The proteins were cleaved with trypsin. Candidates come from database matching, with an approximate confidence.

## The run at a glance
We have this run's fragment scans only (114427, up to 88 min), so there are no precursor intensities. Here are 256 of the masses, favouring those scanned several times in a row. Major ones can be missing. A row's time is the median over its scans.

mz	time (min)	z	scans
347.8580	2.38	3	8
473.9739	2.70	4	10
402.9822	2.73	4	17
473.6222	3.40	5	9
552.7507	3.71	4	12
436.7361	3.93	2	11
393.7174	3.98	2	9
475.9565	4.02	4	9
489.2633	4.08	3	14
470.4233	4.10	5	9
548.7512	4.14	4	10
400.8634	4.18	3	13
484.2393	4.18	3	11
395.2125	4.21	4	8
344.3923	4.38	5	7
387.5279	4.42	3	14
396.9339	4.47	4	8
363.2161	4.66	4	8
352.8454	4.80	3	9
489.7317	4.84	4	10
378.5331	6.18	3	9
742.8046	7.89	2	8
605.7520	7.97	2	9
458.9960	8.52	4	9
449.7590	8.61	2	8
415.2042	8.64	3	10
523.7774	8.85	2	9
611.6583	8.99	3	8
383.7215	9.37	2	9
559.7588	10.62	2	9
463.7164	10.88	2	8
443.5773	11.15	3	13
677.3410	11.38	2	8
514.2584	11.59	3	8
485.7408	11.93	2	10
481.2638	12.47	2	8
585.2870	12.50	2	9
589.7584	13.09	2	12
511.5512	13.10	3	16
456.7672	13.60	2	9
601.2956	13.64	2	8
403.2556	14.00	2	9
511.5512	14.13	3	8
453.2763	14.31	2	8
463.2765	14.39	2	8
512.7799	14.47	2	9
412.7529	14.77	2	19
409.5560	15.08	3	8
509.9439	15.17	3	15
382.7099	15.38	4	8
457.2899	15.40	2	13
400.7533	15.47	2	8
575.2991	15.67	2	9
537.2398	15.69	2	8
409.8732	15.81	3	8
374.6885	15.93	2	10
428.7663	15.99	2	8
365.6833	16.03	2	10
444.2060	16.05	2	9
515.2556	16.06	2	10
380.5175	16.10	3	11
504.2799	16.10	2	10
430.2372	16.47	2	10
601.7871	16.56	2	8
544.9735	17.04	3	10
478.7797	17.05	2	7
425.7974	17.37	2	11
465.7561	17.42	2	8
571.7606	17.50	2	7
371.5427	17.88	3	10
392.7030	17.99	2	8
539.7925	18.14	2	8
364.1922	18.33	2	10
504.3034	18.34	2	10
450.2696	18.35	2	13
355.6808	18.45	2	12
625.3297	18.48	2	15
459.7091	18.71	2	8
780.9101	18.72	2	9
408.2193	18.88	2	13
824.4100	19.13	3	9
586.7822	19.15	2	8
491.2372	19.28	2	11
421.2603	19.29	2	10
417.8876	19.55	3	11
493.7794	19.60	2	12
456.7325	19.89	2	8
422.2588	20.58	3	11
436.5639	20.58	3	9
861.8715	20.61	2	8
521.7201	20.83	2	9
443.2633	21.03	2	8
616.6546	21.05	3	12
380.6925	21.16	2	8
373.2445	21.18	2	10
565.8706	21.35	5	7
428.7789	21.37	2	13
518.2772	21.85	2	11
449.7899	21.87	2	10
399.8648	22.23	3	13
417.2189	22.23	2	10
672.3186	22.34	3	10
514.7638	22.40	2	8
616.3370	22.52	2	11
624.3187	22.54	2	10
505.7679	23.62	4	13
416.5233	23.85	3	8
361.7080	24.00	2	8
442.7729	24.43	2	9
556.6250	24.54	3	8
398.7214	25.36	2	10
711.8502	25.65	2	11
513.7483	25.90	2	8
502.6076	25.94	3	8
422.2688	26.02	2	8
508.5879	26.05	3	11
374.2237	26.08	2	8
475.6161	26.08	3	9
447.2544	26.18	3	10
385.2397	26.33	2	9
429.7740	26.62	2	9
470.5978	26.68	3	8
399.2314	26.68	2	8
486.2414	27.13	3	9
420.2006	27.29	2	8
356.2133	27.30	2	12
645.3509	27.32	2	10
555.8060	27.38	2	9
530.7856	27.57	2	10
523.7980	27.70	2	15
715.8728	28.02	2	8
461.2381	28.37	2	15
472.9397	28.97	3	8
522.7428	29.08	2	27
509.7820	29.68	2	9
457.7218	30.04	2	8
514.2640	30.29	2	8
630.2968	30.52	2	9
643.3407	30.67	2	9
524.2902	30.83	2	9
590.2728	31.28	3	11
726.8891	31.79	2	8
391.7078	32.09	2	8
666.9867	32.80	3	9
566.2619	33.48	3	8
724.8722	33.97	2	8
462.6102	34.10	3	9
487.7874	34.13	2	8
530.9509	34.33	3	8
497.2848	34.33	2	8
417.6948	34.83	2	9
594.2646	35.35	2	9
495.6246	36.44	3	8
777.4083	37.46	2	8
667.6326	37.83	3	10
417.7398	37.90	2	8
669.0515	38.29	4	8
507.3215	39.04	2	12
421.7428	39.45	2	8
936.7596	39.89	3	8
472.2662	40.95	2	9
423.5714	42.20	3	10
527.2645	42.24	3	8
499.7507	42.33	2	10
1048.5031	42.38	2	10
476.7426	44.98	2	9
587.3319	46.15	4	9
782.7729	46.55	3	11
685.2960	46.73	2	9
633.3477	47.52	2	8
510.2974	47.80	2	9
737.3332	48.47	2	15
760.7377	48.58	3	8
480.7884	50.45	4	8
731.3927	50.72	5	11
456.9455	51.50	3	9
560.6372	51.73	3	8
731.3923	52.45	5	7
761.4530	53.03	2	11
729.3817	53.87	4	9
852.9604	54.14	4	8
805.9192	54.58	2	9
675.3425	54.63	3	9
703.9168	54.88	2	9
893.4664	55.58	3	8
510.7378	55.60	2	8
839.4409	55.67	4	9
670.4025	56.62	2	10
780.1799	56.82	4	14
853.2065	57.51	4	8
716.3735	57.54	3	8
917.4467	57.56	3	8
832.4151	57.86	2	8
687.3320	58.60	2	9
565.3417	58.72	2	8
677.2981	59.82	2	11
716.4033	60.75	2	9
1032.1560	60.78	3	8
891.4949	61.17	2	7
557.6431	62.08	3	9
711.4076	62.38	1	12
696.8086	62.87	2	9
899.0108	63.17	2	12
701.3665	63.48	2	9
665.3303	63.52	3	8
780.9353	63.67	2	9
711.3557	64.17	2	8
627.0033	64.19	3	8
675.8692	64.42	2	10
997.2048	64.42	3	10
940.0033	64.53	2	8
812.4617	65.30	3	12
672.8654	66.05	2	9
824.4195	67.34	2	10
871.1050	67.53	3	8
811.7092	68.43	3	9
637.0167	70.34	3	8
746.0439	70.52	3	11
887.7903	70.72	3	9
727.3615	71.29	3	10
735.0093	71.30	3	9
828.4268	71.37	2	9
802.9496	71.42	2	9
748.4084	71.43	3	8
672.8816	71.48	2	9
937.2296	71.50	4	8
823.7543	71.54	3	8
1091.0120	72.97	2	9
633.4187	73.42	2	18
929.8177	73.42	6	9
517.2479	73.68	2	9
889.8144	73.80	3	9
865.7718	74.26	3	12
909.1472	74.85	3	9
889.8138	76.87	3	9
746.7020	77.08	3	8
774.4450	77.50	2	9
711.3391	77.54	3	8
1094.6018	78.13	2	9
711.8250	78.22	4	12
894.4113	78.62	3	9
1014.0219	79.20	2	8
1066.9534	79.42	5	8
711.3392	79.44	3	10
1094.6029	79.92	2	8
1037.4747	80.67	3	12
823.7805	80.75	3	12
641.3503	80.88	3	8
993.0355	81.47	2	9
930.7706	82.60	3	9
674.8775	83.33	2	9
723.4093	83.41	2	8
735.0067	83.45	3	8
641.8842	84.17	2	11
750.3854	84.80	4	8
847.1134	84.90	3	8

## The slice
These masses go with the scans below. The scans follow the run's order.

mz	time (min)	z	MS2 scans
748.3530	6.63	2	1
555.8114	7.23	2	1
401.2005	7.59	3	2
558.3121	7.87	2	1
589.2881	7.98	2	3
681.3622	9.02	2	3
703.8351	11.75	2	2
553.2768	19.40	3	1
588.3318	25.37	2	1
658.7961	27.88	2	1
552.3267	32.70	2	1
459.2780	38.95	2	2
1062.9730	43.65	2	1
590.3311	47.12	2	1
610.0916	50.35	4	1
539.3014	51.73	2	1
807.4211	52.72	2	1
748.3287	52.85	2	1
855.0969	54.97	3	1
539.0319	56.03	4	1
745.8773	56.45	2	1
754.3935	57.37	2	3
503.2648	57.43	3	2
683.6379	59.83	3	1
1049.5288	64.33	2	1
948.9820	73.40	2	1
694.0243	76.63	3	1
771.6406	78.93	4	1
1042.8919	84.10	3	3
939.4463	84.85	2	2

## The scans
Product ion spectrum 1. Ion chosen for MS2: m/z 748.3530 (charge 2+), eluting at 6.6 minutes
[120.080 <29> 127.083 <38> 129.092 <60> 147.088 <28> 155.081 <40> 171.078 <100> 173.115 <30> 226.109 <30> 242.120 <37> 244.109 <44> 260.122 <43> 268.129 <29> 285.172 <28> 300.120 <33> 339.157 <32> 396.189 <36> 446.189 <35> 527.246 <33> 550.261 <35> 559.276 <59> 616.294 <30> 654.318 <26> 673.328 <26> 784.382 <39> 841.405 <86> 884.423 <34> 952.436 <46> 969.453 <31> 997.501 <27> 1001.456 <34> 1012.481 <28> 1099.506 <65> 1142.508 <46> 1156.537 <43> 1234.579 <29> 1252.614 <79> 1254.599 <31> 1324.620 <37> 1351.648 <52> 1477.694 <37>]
Candidate sequences:
1) AGDP[Oxidation]GLQGPAGP[Oxidation]P[Oxidation]GEK (confidence 40%)
2) something unlisted (confidence 60%)
Identified fragments: int(P[Oxidation]GE) at 300.120, b6 at 527.246, y5 at 559.276, y6 at 616.294, y8 at 784.382, y9 at 841.405, y10-NH3 at 952.436, y10 at 969.453, y13 at 1252.614

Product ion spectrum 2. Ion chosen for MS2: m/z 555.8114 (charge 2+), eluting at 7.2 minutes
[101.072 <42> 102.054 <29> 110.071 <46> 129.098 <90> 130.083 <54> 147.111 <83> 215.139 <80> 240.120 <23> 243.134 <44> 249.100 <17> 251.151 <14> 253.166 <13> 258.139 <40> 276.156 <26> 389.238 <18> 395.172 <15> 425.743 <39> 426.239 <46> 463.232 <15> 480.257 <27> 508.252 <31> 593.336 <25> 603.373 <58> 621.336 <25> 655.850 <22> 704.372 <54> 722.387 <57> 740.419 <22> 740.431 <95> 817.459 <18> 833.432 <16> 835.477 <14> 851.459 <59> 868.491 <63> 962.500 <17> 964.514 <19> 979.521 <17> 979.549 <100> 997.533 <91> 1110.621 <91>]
Candidate sequences:
1) IEQHLTLEK (confidence 99%)
Identified fragments: imm Q at 101.072, imm E at 102.054, imm H at 110.071, y1 at 147.111, a2 at 215.139, b2 at 243.134, int(HL) at 251.151, y2 at 276.156, y3 at 389.238, y7-H2O^2+ at 425.743, y7-NH3^2+ at 426.239, a4 at 480.257, b4 at 508.252, y5 at 603.373, b5 at 621.336, b6-H2O at 704.372, b6 at 722.387, y6 at 740.431, b7-H2O at 817.459, b7 at 835.477, y7-NH3 at 851.459, y7 at 868.491, b8 at 964.514, y8-H2O at 979.521, y8 at 997.533, parent at 1110.621

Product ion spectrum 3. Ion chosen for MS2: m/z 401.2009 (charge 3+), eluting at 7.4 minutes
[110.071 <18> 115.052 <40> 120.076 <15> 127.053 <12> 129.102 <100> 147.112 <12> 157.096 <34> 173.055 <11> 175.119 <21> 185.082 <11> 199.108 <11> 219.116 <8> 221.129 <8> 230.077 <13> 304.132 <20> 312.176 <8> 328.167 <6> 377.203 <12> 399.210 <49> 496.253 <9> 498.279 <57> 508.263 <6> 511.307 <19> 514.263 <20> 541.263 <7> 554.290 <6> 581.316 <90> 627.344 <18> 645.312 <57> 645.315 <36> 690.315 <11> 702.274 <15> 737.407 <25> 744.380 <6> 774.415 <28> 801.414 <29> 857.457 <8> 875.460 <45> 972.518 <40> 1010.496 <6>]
Candidate sequences:
1) GGDPTFIHTEK (confidence 99%)
Identified fragments: imm H at 110.071, b2 at 115.052, y1-H2O at 129.102, y1 at 147.112, b3 at 230.077, y3 at 377.203, y4-H2O at 496.253, y4 at 514.263, y5 at 627.344, y6 at 774.415, y7-H2O at 857.457, y7 at 875.460, y8 at 972.518

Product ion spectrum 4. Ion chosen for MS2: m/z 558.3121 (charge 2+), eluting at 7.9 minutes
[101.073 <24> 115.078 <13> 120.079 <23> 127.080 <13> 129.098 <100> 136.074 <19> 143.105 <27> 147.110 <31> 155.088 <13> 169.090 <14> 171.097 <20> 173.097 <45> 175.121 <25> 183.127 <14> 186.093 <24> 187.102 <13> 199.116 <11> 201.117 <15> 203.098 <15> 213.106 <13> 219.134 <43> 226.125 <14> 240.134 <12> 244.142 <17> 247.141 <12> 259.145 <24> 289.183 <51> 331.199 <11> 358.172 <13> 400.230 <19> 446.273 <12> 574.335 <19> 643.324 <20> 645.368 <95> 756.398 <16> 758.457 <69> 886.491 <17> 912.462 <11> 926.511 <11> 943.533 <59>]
Candidate sequences:
1) TAGQIAQTGLR (confidence 99%)
Identified fragments: imm Q at 101.073, y1 at 175.121, b4 at 358.172, y4 at 446.273, y5 at 574.335, y6 at 645.368, y7 at 758.457, y9-NH3 at 926.511, y9 at 943.533

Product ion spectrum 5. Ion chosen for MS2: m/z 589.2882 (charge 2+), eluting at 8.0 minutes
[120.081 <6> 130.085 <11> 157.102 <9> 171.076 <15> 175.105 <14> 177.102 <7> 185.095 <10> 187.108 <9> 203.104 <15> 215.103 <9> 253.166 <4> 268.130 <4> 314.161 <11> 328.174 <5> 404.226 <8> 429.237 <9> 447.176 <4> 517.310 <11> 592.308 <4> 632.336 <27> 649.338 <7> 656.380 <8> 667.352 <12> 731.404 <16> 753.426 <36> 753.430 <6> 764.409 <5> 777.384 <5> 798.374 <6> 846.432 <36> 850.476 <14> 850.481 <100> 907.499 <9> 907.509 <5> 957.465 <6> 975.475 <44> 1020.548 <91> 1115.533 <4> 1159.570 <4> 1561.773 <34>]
Candidate sequences:
1) TTEDVDLTQR (confidence 99%)
Identified fragments: a2 at 175.105, b2-H2O at 185.095, b2 at 203.104, y3 at 404.226, int(VDLT) at 429.237, b4 at 447.176, y4 at 517.310, y5 at 632.336, y6 at 731.404, y7 at 846.432, y8-H2O at 957.465, y8 at 975.475

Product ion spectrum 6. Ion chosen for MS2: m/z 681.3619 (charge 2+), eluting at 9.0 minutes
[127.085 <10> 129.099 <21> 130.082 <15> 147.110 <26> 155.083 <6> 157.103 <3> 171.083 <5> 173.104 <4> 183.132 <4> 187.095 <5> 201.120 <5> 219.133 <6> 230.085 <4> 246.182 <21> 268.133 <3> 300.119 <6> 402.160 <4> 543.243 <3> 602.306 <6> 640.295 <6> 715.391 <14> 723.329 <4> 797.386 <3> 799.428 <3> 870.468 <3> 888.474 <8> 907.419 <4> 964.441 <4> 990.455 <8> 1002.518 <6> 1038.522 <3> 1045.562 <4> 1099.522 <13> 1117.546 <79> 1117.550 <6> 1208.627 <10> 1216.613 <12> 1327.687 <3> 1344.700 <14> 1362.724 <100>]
Candidate sequences:
1) RPSNFITANDVK (confidence 90%)
Identified fragments: y1 at 147.110, y2 at 246.182, b5 at 602.306, b6 at 715.391, b10-NH3 at 1099.522

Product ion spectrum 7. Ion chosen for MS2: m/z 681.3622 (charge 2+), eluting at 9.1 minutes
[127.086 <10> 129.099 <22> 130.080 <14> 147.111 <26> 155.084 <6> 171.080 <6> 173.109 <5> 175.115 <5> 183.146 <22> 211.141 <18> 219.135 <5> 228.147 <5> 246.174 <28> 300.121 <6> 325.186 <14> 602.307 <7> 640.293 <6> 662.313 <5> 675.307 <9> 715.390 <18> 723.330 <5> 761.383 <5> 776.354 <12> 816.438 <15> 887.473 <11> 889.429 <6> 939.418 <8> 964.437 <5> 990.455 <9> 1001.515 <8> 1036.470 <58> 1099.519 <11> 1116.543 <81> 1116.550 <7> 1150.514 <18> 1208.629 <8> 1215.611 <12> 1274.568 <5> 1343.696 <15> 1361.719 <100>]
Same precursor as scan 6 and at about the same time. Recurring here: that scan's b5, b6 and y1.
Candidate sequences:
1) RPSNFITANDVK (confidence 99%)
Identified fragments: y1 at 147.111, b5 at 602.307, b6 at 715.390, b7 at 816.438, b8 at 887.473, b9 at 1001.515, b10-NH3 at 1099.519, b10 at 1116.543, b11 at 1215.611, parent at 1361.719

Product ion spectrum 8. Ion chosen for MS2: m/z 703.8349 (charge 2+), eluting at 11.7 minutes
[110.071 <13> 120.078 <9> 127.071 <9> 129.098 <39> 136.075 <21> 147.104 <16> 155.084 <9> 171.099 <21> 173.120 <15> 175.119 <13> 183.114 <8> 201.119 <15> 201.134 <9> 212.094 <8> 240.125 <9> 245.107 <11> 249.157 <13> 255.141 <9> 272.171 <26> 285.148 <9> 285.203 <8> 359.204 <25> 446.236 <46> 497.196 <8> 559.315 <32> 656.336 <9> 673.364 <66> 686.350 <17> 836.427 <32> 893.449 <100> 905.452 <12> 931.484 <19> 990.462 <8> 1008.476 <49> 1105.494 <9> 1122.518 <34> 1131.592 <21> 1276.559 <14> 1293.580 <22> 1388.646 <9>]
Candidate sequences:
1) LGNNDGYNLSSPR (confidence 99%)
Identified fragments: imm Y at 136.075, y1 at 175.119, y2 at 272.171, y3 at 359.204, y4 at 446.236, b5-NH3 at 497.196, y5 at 559.315, y6-NH3 at 656.336, y6 at 673.364, y7 at 836.427, y8 at 893.449, y9-H2O at 990.462, y9 at 1008.476, y10-NH3 at 1105.494, y10 at 1122.518, y12-NH3 at 1276.559, y12 at 1293.580

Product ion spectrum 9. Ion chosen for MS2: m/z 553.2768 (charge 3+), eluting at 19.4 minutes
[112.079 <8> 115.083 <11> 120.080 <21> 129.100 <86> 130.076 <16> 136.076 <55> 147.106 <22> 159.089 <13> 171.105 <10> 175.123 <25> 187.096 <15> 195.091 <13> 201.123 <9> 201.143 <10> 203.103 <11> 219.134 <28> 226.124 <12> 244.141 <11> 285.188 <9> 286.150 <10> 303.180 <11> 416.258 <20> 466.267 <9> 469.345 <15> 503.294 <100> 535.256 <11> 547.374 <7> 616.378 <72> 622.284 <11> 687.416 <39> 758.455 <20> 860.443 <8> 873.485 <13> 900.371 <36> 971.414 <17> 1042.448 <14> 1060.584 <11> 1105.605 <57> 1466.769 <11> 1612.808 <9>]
Candidate sequences:
1) NKYESYDAALSLQR (confidence 98%)
Identified fragments: imm Y at 136.076, b3-NH3^2+ at 195.091, int(LS) at 201.123, y2-NH3 at 286.150, y2 at 303.180, y3 at 416.258, y4 at 503.294, b4 at 535.256, y5 at 616.378, b5 at 622.284, y6 at 687.416, y7 at 758.455, y8 at 873.485, b7 at 900.371, b8 at 971.414, b9 at 1042.448

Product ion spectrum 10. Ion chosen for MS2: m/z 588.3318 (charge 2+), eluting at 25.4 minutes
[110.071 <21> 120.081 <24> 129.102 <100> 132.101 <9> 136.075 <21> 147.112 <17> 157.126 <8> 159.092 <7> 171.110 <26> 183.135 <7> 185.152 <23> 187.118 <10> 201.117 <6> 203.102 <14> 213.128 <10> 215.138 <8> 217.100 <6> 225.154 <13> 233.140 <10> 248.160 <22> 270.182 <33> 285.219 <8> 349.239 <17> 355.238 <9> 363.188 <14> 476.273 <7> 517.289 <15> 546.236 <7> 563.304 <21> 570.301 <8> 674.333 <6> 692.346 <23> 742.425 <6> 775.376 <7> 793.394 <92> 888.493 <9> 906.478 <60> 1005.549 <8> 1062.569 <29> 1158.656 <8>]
Candidate sequences:
1) LGVITESIDTK (confidence 99%)
Identified fragments: y1-H2O at 129.102, y1 at 147.112, b2 at 171.110, int(IT) at 215.138, y2 at 248.160, b3 at 270.182, y3 at 363.188, y4 at 476.273, y5 at 563.304, y6-H2O at 674.333, y6 at 692.346, y7 at 793.394, y8 at 906.478, y9 at 1005.549, y10 at 1062.569

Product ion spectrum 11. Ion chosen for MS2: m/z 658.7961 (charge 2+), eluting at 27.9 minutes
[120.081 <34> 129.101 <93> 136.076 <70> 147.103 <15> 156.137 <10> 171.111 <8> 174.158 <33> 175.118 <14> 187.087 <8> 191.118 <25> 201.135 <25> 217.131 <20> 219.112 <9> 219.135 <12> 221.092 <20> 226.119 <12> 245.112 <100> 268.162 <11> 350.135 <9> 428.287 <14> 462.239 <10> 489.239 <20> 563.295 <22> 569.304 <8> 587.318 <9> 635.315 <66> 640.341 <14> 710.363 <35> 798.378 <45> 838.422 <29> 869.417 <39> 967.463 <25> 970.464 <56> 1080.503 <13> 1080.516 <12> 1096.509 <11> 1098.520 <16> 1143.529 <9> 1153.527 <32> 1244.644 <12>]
Candidate sequences:
1) YGEEQFTTWR (confidence 99%)
Identified fragments: imm F at 120.081, imm Y at 136.076, y1 at 175.118, b2 at 221.092, b3 at 350.135, y4 at 563.295, y5 at 710.363, y6 at 838.422, y7 at 967.463, y8 at 1096.509, y9 at 1153.527

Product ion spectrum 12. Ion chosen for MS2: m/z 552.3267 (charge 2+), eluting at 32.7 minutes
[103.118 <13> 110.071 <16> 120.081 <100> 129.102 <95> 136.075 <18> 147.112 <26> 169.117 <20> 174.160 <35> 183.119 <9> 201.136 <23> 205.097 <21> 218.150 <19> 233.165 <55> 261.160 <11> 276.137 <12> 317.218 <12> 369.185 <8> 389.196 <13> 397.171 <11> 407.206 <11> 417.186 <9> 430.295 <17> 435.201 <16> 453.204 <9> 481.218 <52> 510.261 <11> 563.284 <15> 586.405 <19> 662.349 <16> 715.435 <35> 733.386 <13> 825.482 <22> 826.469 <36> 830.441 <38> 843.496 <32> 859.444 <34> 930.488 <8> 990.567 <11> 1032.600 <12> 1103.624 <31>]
Candidate sequences:
1) LFQEGVLVAK (confidence 99%)
Identified fragments: imm F at 120.081, y1-H2O at 129.102, y1 at 147.112, y2 at 218.150, a2 at 233.165, b2 at 261.160, y3 at 317.218, y7 at 715.435, y8-H2O at 825.482, y8-NH3 at 826.469, y8 at 843.496, y9 at 990.567

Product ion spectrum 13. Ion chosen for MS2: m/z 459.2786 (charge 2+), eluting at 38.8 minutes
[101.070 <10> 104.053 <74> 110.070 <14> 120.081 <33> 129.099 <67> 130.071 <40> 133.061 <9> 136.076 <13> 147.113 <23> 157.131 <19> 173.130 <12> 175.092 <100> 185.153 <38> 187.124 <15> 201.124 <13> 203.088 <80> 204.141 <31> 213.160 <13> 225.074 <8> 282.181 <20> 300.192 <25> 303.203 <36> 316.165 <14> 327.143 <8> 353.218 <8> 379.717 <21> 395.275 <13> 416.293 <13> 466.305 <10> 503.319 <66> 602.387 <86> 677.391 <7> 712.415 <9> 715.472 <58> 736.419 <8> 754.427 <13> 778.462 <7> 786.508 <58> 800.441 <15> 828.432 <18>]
Candidate sequences:
1) MAIVSLVGK (confidence 99%)
Identified fragments: imm M at 104.053, y1 at 147.113, int(SL-CO) at 173.130, a2 at 175.092, int(SL) at 201.124, int(IV) at 213.160, int(IVS-H2O) at 282.181, int(IVS) at 300.192, y3 at 303.203, b3 at 316.165, y5 at 503.319, y6 at 602.387, y7 at 715.472, y8 at 786.508

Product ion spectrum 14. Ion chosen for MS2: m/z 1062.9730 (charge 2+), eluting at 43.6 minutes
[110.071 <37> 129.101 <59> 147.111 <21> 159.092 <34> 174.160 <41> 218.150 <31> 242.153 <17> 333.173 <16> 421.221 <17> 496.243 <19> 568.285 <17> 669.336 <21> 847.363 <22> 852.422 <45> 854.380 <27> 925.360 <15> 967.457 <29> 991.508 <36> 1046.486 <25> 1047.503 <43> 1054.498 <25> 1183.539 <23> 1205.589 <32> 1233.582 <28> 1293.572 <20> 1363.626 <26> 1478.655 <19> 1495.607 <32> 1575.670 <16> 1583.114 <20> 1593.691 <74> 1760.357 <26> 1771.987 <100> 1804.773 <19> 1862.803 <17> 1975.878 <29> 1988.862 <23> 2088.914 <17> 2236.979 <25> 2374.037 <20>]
Candidate sequences:
1) QLSLWGSENDDDVSDVTDK picked at isotope +2 (confidence 35%)
2) KLSNGSGSSSSYSFNEEESK picked at isotope +1 (confidence 5%)
3) something unlisted (confidence 60%)
The evidence is split between these peptides.
Identified fragments (top candidate): y1-H2O at 129.101, y1 at 147.111, imm W at 159.092, b2 at 242.153, y14 at 1495.607

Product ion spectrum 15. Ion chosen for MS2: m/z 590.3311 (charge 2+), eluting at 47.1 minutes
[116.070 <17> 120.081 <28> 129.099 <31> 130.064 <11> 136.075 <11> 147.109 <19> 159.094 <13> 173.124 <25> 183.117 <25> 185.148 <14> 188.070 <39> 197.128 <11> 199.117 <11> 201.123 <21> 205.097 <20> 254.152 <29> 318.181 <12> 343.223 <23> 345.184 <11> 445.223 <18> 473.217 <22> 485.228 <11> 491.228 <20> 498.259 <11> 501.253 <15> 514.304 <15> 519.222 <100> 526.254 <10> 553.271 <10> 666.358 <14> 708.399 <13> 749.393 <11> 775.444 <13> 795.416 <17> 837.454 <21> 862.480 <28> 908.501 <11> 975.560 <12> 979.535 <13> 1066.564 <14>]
Candidate sequences:
1) LSALSGHPVIW (confidence 99%)
Identified fragments: imm W at 159.094, b2 at 201.123, y1 at 205.097, b3-H2O at 254.152, y2 at 318.181, y4 at 514.304, b7 at 666.358, y7 at 795.416, b9 at 862.480, y8 at 908.501, b10 at 975.560, y9 at 979.535, y10 at 1066.564

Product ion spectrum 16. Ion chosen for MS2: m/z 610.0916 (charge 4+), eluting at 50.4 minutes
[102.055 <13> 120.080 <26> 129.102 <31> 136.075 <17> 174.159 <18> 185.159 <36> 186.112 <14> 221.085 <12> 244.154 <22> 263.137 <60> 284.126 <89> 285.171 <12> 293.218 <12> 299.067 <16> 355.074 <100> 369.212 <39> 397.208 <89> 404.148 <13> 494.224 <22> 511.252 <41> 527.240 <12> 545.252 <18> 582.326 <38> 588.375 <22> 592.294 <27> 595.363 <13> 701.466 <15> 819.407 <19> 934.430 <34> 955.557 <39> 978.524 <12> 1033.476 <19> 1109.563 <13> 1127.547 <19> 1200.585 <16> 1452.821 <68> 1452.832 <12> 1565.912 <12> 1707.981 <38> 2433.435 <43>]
Candidate sequences: unassigned

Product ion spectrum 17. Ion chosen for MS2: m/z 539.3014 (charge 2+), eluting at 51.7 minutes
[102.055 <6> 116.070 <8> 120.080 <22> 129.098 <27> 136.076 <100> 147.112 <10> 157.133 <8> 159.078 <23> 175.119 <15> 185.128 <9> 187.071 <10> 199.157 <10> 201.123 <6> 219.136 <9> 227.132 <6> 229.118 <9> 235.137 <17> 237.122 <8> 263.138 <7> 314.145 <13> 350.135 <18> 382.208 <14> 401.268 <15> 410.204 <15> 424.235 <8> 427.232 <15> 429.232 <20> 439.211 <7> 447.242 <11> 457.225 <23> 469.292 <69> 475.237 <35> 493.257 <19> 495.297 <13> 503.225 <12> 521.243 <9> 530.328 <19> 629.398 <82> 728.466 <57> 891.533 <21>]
Candidate sequences:
1) DAYVVELLR (confidence 99%)
Identified fragments: imm E at 102.055, imm Y at 136.076, a2 at 159.078, y1 at 175.119, b2 at 187.071, int(VE-CO) at 201.123, int(VE) at 229.118, int(YV) at 263.138, b3 at 350.135, y4 at 530.328, y5 at 629.398, y6 at 728.466, y7 at 891.533

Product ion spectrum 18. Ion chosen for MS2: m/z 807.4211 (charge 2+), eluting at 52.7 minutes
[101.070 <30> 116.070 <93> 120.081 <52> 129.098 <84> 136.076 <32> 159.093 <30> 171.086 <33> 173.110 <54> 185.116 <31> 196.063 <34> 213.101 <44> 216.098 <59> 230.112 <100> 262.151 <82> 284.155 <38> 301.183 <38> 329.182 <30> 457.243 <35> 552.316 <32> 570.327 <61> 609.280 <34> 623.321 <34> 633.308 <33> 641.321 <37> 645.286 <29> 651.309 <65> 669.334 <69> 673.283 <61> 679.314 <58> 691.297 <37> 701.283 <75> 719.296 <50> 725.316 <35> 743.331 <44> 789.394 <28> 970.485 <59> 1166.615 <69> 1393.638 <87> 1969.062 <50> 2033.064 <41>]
Candidate sequences:
1) TAGVQIVADDLTVTNP (confidence 90%)
Identified fragments: imm Q at 101.070, y1 at 116.070, b3 at 230.112, b4 at 329.182, b5 at 457.243, b6-H2O at 552.316, b6 at 570.327, b10 at 970.485, b12-H2O at 1166.615

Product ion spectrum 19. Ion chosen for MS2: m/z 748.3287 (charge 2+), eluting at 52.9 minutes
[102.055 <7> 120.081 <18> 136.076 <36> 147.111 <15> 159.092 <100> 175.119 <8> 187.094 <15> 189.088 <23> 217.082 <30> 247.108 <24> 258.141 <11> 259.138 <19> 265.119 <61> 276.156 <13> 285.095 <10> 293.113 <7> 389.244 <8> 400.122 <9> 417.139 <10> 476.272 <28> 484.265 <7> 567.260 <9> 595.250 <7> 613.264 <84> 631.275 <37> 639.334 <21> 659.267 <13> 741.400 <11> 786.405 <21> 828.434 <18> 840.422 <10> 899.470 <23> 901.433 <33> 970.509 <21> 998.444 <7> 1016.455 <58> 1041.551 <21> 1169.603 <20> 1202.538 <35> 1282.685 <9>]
Candidate sequences:
1) EYWDDFYSLEK picked at isotope +1 (confidence 99%)
Identified fragments: a1 at 102.055, imm F at 120.081, imm Y at 136.076, y1 at 147.111, imm W at 159.092, y2-H2O at 258.141, a2 at 265.119, y2 at 276.156, b2 at 293.113, y3 at 389.244, int(WDD) at 417.139, y4 at 476.272, y5 at 639.334, y6 at 786.405, y7 at 901.433, y8-H2O at 998.444, y8 at 1016.455, y9 at 1202.538

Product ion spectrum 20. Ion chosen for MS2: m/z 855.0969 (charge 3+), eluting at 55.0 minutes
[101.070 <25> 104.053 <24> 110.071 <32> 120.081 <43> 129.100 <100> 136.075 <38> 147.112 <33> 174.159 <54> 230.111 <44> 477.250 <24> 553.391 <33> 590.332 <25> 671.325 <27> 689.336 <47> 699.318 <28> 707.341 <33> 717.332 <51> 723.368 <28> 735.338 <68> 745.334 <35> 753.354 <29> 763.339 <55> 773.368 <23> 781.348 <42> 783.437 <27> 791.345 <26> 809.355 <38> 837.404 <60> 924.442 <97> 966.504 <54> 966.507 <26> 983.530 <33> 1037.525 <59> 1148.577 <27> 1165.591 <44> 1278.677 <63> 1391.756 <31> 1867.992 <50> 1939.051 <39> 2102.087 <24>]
Candidate sequences:
1) MSNQYAPEHLILQISNAQDYVK picked at isotope +1 (confidence 98%)
Identified fragments: imm Q at 101.070, imm M at 104.053, imm H at 110.071, imm Y at 136.075, y1 at 147.112, int(PEHLI) at 590.332, y6 at 723.368, y7 at 837.404, y8 at 924.442, y9 at 1037.525, y10-NH3 at 1148.577, y10 at 1165.591, y11 at 1278.677, y12 at 1391.756, y16 at 1867.992, y17 at 1939.051, y18 at 2102.087

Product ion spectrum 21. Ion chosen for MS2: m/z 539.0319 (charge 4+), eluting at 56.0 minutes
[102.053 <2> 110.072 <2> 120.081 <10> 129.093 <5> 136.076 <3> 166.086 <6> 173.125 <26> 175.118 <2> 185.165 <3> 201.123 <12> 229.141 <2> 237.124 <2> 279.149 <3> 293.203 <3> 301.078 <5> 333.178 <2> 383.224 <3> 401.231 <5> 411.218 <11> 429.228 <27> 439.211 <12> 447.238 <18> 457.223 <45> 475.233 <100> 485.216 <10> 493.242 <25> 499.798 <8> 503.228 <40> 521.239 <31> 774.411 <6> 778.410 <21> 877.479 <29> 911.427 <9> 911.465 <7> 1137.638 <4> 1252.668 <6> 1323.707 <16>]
Candidate sequences:
1) DGTSLQQVADLIHGLRDEGK picked at isotope +1 (confidence 90%)
Identified fragments: imm H at 110.072, y3 at 333.178, y8-H2O^2+ at 447.238, y7 at 774.411, y8 at 911.465, y10 at 1137.638, y11 at 1252.668, y12 at 1323.707

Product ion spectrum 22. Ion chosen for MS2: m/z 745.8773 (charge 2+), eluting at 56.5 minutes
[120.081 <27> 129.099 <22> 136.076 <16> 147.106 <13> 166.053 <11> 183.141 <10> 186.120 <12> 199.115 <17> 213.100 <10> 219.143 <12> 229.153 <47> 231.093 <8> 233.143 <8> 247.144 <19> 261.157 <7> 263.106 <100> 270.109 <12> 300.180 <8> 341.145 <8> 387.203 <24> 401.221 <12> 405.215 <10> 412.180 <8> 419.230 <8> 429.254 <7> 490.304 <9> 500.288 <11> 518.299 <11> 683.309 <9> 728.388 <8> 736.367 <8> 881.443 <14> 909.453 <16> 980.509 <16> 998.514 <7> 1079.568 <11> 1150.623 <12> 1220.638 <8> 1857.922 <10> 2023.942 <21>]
Candidate sequences:
1) DPGAAVVFIN[Ammonia-loss]DYVK (confidence 35%)
2) something unlisted (confidence 65%)
Identified fragments: imm F at 120.081, imm Y at 136.076, y2-NH3 at 229.153, b3 at 270.109, b4 at 341.145, b5 at 412.180, y7 at 881.443, y8 at 980.509, y9 at 1079.568, y10 at 1150.623

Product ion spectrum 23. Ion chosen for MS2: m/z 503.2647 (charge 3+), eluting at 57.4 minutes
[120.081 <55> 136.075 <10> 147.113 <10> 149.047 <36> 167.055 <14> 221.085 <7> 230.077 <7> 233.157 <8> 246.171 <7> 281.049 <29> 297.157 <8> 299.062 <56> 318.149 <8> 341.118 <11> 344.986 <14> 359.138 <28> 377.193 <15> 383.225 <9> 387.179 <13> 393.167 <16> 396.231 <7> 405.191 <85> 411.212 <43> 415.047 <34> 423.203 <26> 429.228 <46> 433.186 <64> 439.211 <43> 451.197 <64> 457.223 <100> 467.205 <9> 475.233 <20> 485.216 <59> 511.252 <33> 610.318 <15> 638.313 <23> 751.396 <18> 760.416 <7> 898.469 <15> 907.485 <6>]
Candidate sequences:
1) DPGAAVVFINDYVK (confidence 90%)
Identified fragments: imm F at 120.081, imm Y at 136.075, y1 at 147.113, b6 at 511.252, b7 at 610.318, y5 at 638.313, y6 at 751.396, y7 at 898.469

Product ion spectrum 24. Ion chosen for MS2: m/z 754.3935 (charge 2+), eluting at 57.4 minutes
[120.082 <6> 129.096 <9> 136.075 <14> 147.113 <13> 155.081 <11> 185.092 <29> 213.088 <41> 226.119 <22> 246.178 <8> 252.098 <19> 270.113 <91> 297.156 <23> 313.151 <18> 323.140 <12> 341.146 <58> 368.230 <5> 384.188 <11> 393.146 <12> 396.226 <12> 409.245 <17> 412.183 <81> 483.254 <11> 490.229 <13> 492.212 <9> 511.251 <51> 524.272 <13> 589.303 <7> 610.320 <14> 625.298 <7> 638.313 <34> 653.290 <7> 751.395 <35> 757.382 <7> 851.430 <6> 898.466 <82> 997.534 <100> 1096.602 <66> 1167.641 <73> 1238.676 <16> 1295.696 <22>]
Same neutral mass as scan 23, in a different charge state and at about the same time. Shared peaks include scan 23's b6, b7, y1, y5, y6 and y7.
Candidate sequences:
1) DPGAAVVFINDYVK (confidence 99%)
Identified fragments: imm F at 120.082, imm Y at 136.075, y1 at 147.113, int(PG) at 155.081, a2 at 185.092, b2 at 213.088, int(PGA) at 226.119, y2 at 246.178, b3-H2O at 252.098, int(PGAA) at 297.156, a4 at 313.151, b4 at 341.146, a5 at 384.188, int(PGAAV) at 396.226, y3 at 409.245, b5 at 412.183, a6 at 483.254, int(FIND) at 490.229, int(NDYV) at 492.212, b6 at 511.251, y4 at 524.272, b7 at 610.320, y5 at 638.313, y6 at 751.395, b8 at 757.382, y7 at 898.466, y8 at 997.534, y9 at 1096.602, y10 at 1167.641, y11 at 1238.676, y12 at 1295.696

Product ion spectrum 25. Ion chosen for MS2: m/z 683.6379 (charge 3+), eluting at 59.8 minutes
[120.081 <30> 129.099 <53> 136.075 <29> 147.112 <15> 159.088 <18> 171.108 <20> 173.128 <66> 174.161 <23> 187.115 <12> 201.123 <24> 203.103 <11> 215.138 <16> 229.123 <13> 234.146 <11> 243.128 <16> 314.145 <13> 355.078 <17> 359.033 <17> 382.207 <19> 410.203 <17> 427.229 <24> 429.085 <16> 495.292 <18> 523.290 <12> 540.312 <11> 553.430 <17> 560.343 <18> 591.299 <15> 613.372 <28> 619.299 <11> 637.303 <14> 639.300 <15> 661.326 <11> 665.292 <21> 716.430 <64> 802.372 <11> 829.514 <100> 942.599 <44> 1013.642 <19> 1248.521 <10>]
Candidate sequences:
1) SLEDLDKEMADYFEESK (confidence 90%)
Identified fragments: imm F at 120.081, imm Y at 136.075, y1 at 147.112, a2 at 173.128, b2 at 201.123, y2 at 234.146, y5 at 639.300, y6 at 802.372, y10 at 1248.521

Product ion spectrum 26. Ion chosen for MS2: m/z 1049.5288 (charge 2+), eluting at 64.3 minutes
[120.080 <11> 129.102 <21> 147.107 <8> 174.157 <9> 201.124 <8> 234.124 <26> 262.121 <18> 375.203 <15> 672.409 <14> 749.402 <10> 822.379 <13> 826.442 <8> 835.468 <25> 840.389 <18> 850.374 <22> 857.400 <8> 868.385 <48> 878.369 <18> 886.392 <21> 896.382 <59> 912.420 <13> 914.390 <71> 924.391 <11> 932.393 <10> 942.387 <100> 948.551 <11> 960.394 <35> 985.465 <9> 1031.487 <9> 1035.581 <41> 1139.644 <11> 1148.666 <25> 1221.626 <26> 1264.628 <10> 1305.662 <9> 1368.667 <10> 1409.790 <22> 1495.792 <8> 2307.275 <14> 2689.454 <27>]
Candidate sequences:
1) AGGSAASLIM[Oxidation]PFLDNQVNFK picked at isotope +2 (confidence 60%)
2) something unlisted (confidence 40%)
Identified fragments: imm F at 120.080, y1-H2O at 129.102, y6 at 749.402, y10 at 1221.626, y11 at 1368.667

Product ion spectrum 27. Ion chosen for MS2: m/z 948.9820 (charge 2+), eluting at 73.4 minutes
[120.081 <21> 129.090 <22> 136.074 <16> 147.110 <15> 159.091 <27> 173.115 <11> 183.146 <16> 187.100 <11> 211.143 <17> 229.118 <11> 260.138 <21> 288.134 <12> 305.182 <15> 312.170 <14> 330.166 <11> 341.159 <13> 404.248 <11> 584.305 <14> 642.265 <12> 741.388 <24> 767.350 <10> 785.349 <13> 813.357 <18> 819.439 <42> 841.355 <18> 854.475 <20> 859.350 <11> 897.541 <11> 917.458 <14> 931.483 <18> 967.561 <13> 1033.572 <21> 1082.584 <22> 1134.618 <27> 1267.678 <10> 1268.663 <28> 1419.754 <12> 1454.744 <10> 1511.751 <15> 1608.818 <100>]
Candidate sequences:
1) TWPGWWDILHSELGAK picked at isotope +1 (confidence 99%)
Identified fragments: imm W at 159.091, a2 at 260.138, b2 at 288.134, int(SEL) at 330.166, int(WPG) at 341.159, int(PGWWD) at 642.265, y7 at 741.388, y8 at 854.475, y9 at 967.561, y10 at 1082.584, y11 at 1268.663, y12 at 1454.744, y13 at 1511.751, y14 at 1608.818

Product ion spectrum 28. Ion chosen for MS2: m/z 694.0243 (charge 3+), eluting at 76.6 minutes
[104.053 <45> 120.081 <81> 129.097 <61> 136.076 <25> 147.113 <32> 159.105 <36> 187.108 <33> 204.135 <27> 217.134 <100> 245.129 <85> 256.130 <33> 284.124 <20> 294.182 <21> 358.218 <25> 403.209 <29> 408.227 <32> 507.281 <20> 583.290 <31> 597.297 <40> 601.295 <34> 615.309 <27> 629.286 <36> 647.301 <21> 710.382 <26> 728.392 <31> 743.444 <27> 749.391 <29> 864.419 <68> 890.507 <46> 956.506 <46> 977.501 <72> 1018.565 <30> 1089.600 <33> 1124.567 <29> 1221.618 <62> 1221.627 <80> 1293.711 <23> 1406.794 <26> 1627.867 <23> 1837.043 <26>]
Candidate sequences:
1) AGGSAASLIMPFLDNQVNFK (confidence 99%)
Identified fragments: imm M at 104.053, imm F at 120.081, y1 at 147.113, int(IM) at 245.129, y2 at 294.182, int(LIM) at 358.218, y3 at 408.227, b8-H2O at 597.297, b8 at 615.309, b9-H2O at 710.382, b9 at 728.392, y6 at 749.391, y7 at 864.419, y8 at 977.501, y9 at 1124.567, y10 at 1221.627

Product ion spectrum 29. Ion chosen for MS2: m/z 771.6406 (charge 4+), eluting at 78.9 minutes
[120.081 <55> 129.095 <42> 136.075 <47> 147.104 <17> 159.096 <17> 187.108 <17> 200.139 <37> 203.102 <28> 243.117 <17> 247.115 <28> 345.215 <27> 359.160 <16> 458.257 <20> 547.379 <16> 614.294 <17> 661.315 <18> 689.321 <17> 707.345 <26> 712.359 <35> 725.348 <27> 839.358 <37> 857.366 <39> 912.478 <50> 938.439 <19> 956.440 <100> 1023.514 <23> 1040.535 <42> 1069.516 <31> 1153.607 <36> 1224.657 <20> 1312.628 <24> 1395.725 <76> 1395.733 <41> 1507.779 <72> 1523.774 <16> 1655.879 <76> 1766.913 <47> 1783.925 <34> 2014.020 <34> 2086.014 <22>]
Candidate sequences:
1) KYADEYSVLTEQFIGNALQSITHEPTK picked at isotope +1 (confidence 90%)
Identified fragments: imm F at 120.081, imm Y at 136.075, int(SV) at 187.108, y3 at 345.215, y6 at 712.359, b7-H2O at 839.358, b7 at 857.366, y8 at 912.478, b8-H2O at 938.439, b8 at 956.440, y9-NH3 at 1023.514, y9 at 1040.535, b9 at 1069.516, y10 at 1153.607, y11 at 1224.657, y13 at 1395.725, y15 at 1655.879, y16-NH3 at 1766.913, y16 at 1783.925, y18 at 2014.020

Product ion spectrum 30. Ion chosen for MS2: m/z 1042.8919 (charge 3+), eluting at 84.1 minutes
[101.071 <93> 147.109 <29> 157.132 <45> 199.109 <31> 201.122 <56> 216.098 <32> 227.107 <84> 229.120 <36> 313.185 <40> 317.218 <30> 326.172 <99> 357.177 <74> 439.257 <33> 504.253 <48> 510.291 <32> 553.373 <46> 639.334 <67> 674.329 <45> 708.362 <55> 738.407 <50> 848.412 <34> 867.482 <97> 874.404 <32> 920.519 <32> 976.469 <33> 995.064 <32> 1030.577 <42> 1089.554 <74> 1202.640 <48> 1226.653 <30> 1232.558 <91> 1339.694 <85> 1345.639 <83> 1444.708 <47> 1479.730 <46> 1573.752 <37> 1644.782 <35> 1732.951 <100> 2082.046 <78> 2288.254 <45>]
Candidate sequences:
1) ALQSQFYTQAAALPALIHILQNSTNDGIK (confidence 90%)
Identified fragments: imm Q at 101.071, a2 at 157.132, b3 at 313.185, y3 at 317.218, y8 at 848.412, y16^2+ at 867.482, y9 at 976.469, y19^2+ at 995.064, y20^2+ at 1030.577, y10 at 1089.554, y11 at 1202.640, y23^2+ at 1226.653, y12 at 1339.694

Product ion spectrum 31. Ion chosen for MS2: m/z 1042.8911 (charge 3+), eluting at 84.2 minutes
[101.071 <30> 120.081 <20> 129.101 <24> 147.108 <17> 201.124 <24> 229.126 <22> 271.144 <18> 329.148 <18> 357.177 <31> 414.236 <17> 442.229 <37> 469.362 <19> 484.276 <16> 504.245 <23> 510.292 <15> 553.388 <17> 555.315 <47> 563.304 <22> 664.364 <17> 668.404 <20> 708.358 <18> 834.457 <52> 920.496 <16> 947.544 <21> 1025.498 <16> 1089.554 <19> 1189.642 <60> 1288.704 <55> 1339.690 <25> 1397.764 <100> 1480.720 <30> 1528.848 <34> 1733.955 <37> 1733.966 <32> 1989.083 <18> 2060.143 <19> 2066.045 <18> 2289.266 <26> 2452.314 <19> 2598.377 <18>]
Candidate sequences:
1) ALQSQFYTQAAALPALIHILQNSTNDGIK (confidence 90%)
Identified fragments: imm Q at 101.071, imm F at 120.081, y1-H2O at 129.101, y4-H2O at 414.236, y10 at 1089.554, y12 at 1339.690, y16 at 1733.955, y19 at 1989.083, y20 at 2060.143, y22 at 2289.266, y23 at 2452.314

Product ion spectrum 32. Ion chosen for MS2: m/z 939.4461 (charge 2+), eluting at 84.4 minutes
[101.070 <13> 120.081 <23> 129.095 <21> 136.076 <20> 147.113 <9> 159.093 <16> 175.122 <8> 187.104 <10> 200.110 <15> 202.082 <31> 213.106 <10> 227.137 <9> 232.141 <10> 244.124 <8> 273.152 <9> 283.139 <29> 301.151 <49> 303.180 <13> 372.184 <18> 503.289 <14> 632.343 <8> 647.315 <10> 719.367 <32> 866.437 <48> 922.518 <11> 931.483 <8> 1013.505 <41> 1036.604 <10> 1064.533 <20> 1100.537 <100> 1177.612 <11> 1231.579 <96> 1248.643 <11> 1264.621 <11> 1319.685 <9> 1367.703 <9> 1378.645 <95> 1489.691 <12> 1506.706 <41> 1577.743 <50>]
Candidate sequences:
1) NSVAQFMSFFSETVAGR (confidence 99%)
Identified fragments: imm Q at 101.070, imm F at 120.081, b2 at 202.082, y2 at 232.141, a3 at 273.152, b3-H2O at 283.139, b3 at 301.151, y3 at 303.180, b4 at 372.184, y5 at 503.289, y6 at 632.343, b6 at 647.315, y7 at 719.367, y8 at 866.437, y9 at 1013.505, y10 at 1100.537, y11 at 1231.579, y12 at 1378.645, y13-NH3 at 1489.691, y13 at 1506.706, y14 at 1577.743

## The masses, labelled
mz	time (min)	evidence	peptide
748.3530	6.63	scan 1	AGDP[Oxidation]GLQGPAGP[Oxidation]P[Oxidation]GEK (only a guess)
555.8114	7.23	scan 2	IEQHLTLEK
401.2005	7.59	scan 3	GGDPTFIHTEK
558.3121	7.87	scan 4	TAGQIAQTGLR
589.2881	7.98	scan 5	TTEDVDLTQR
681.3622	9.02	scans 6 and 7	RPSNFITANDVK
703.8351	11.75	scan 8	LGNNDGYNLSSPR
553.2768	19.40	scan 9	NKYESYDAALSLQR
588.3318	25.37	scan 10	LGVITESIDTK
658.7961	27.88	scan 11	YGEEQFTTWR
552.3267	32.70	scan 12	LFQEGVLVAK
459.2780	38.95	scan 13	MAIVSLVGK
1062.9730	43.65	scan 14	QLSLWGSENDDDVSDVTDK picked at isotope +2 (only a guess)
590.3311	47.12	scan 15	LSALSGHPVIW
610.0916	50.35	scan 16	not assigned
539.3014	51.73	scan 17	DAYVVELLR
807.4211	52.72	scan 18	TAGVQIVADDLTVTNP
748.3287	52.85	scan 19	EYWDDFYSLEK picked at isotope +1
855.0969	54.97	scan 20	MSNQYAPEHLILQISNAQDYVK picked at isotope +1
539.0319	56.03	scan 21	DGTSLQQVADLIHGLRDEGK picked at isotope +1
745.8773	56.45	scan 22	DPGAAVVFIN[Ammonia-loss]DYVK (only a guess)
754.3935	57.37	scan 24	DPGAAVVFINDYVK
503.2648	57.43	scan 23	DPGAAVVFINDYVK
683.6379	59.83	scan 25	SLEDLDKEMADYFEESK
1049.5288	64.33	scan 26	AGGSAASLIM[Oxidation]PFLDNQVNFK picked at isotope +2 (uncertain)
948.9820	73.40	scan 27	TWPGWWDILHSELGAK picked at isotope +1
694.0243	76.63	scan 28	AGGSAASLIMPFLDNQVNFK
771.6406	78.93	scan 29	KYADEYSVLTEQFIGNALQSITHEPTK picked at isotope +1
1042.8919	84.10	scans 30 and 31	ALQSQFYTQAAALPALIHILQNSTNDGIK
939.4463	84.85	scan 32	NSVAQFMSFFSETVAGR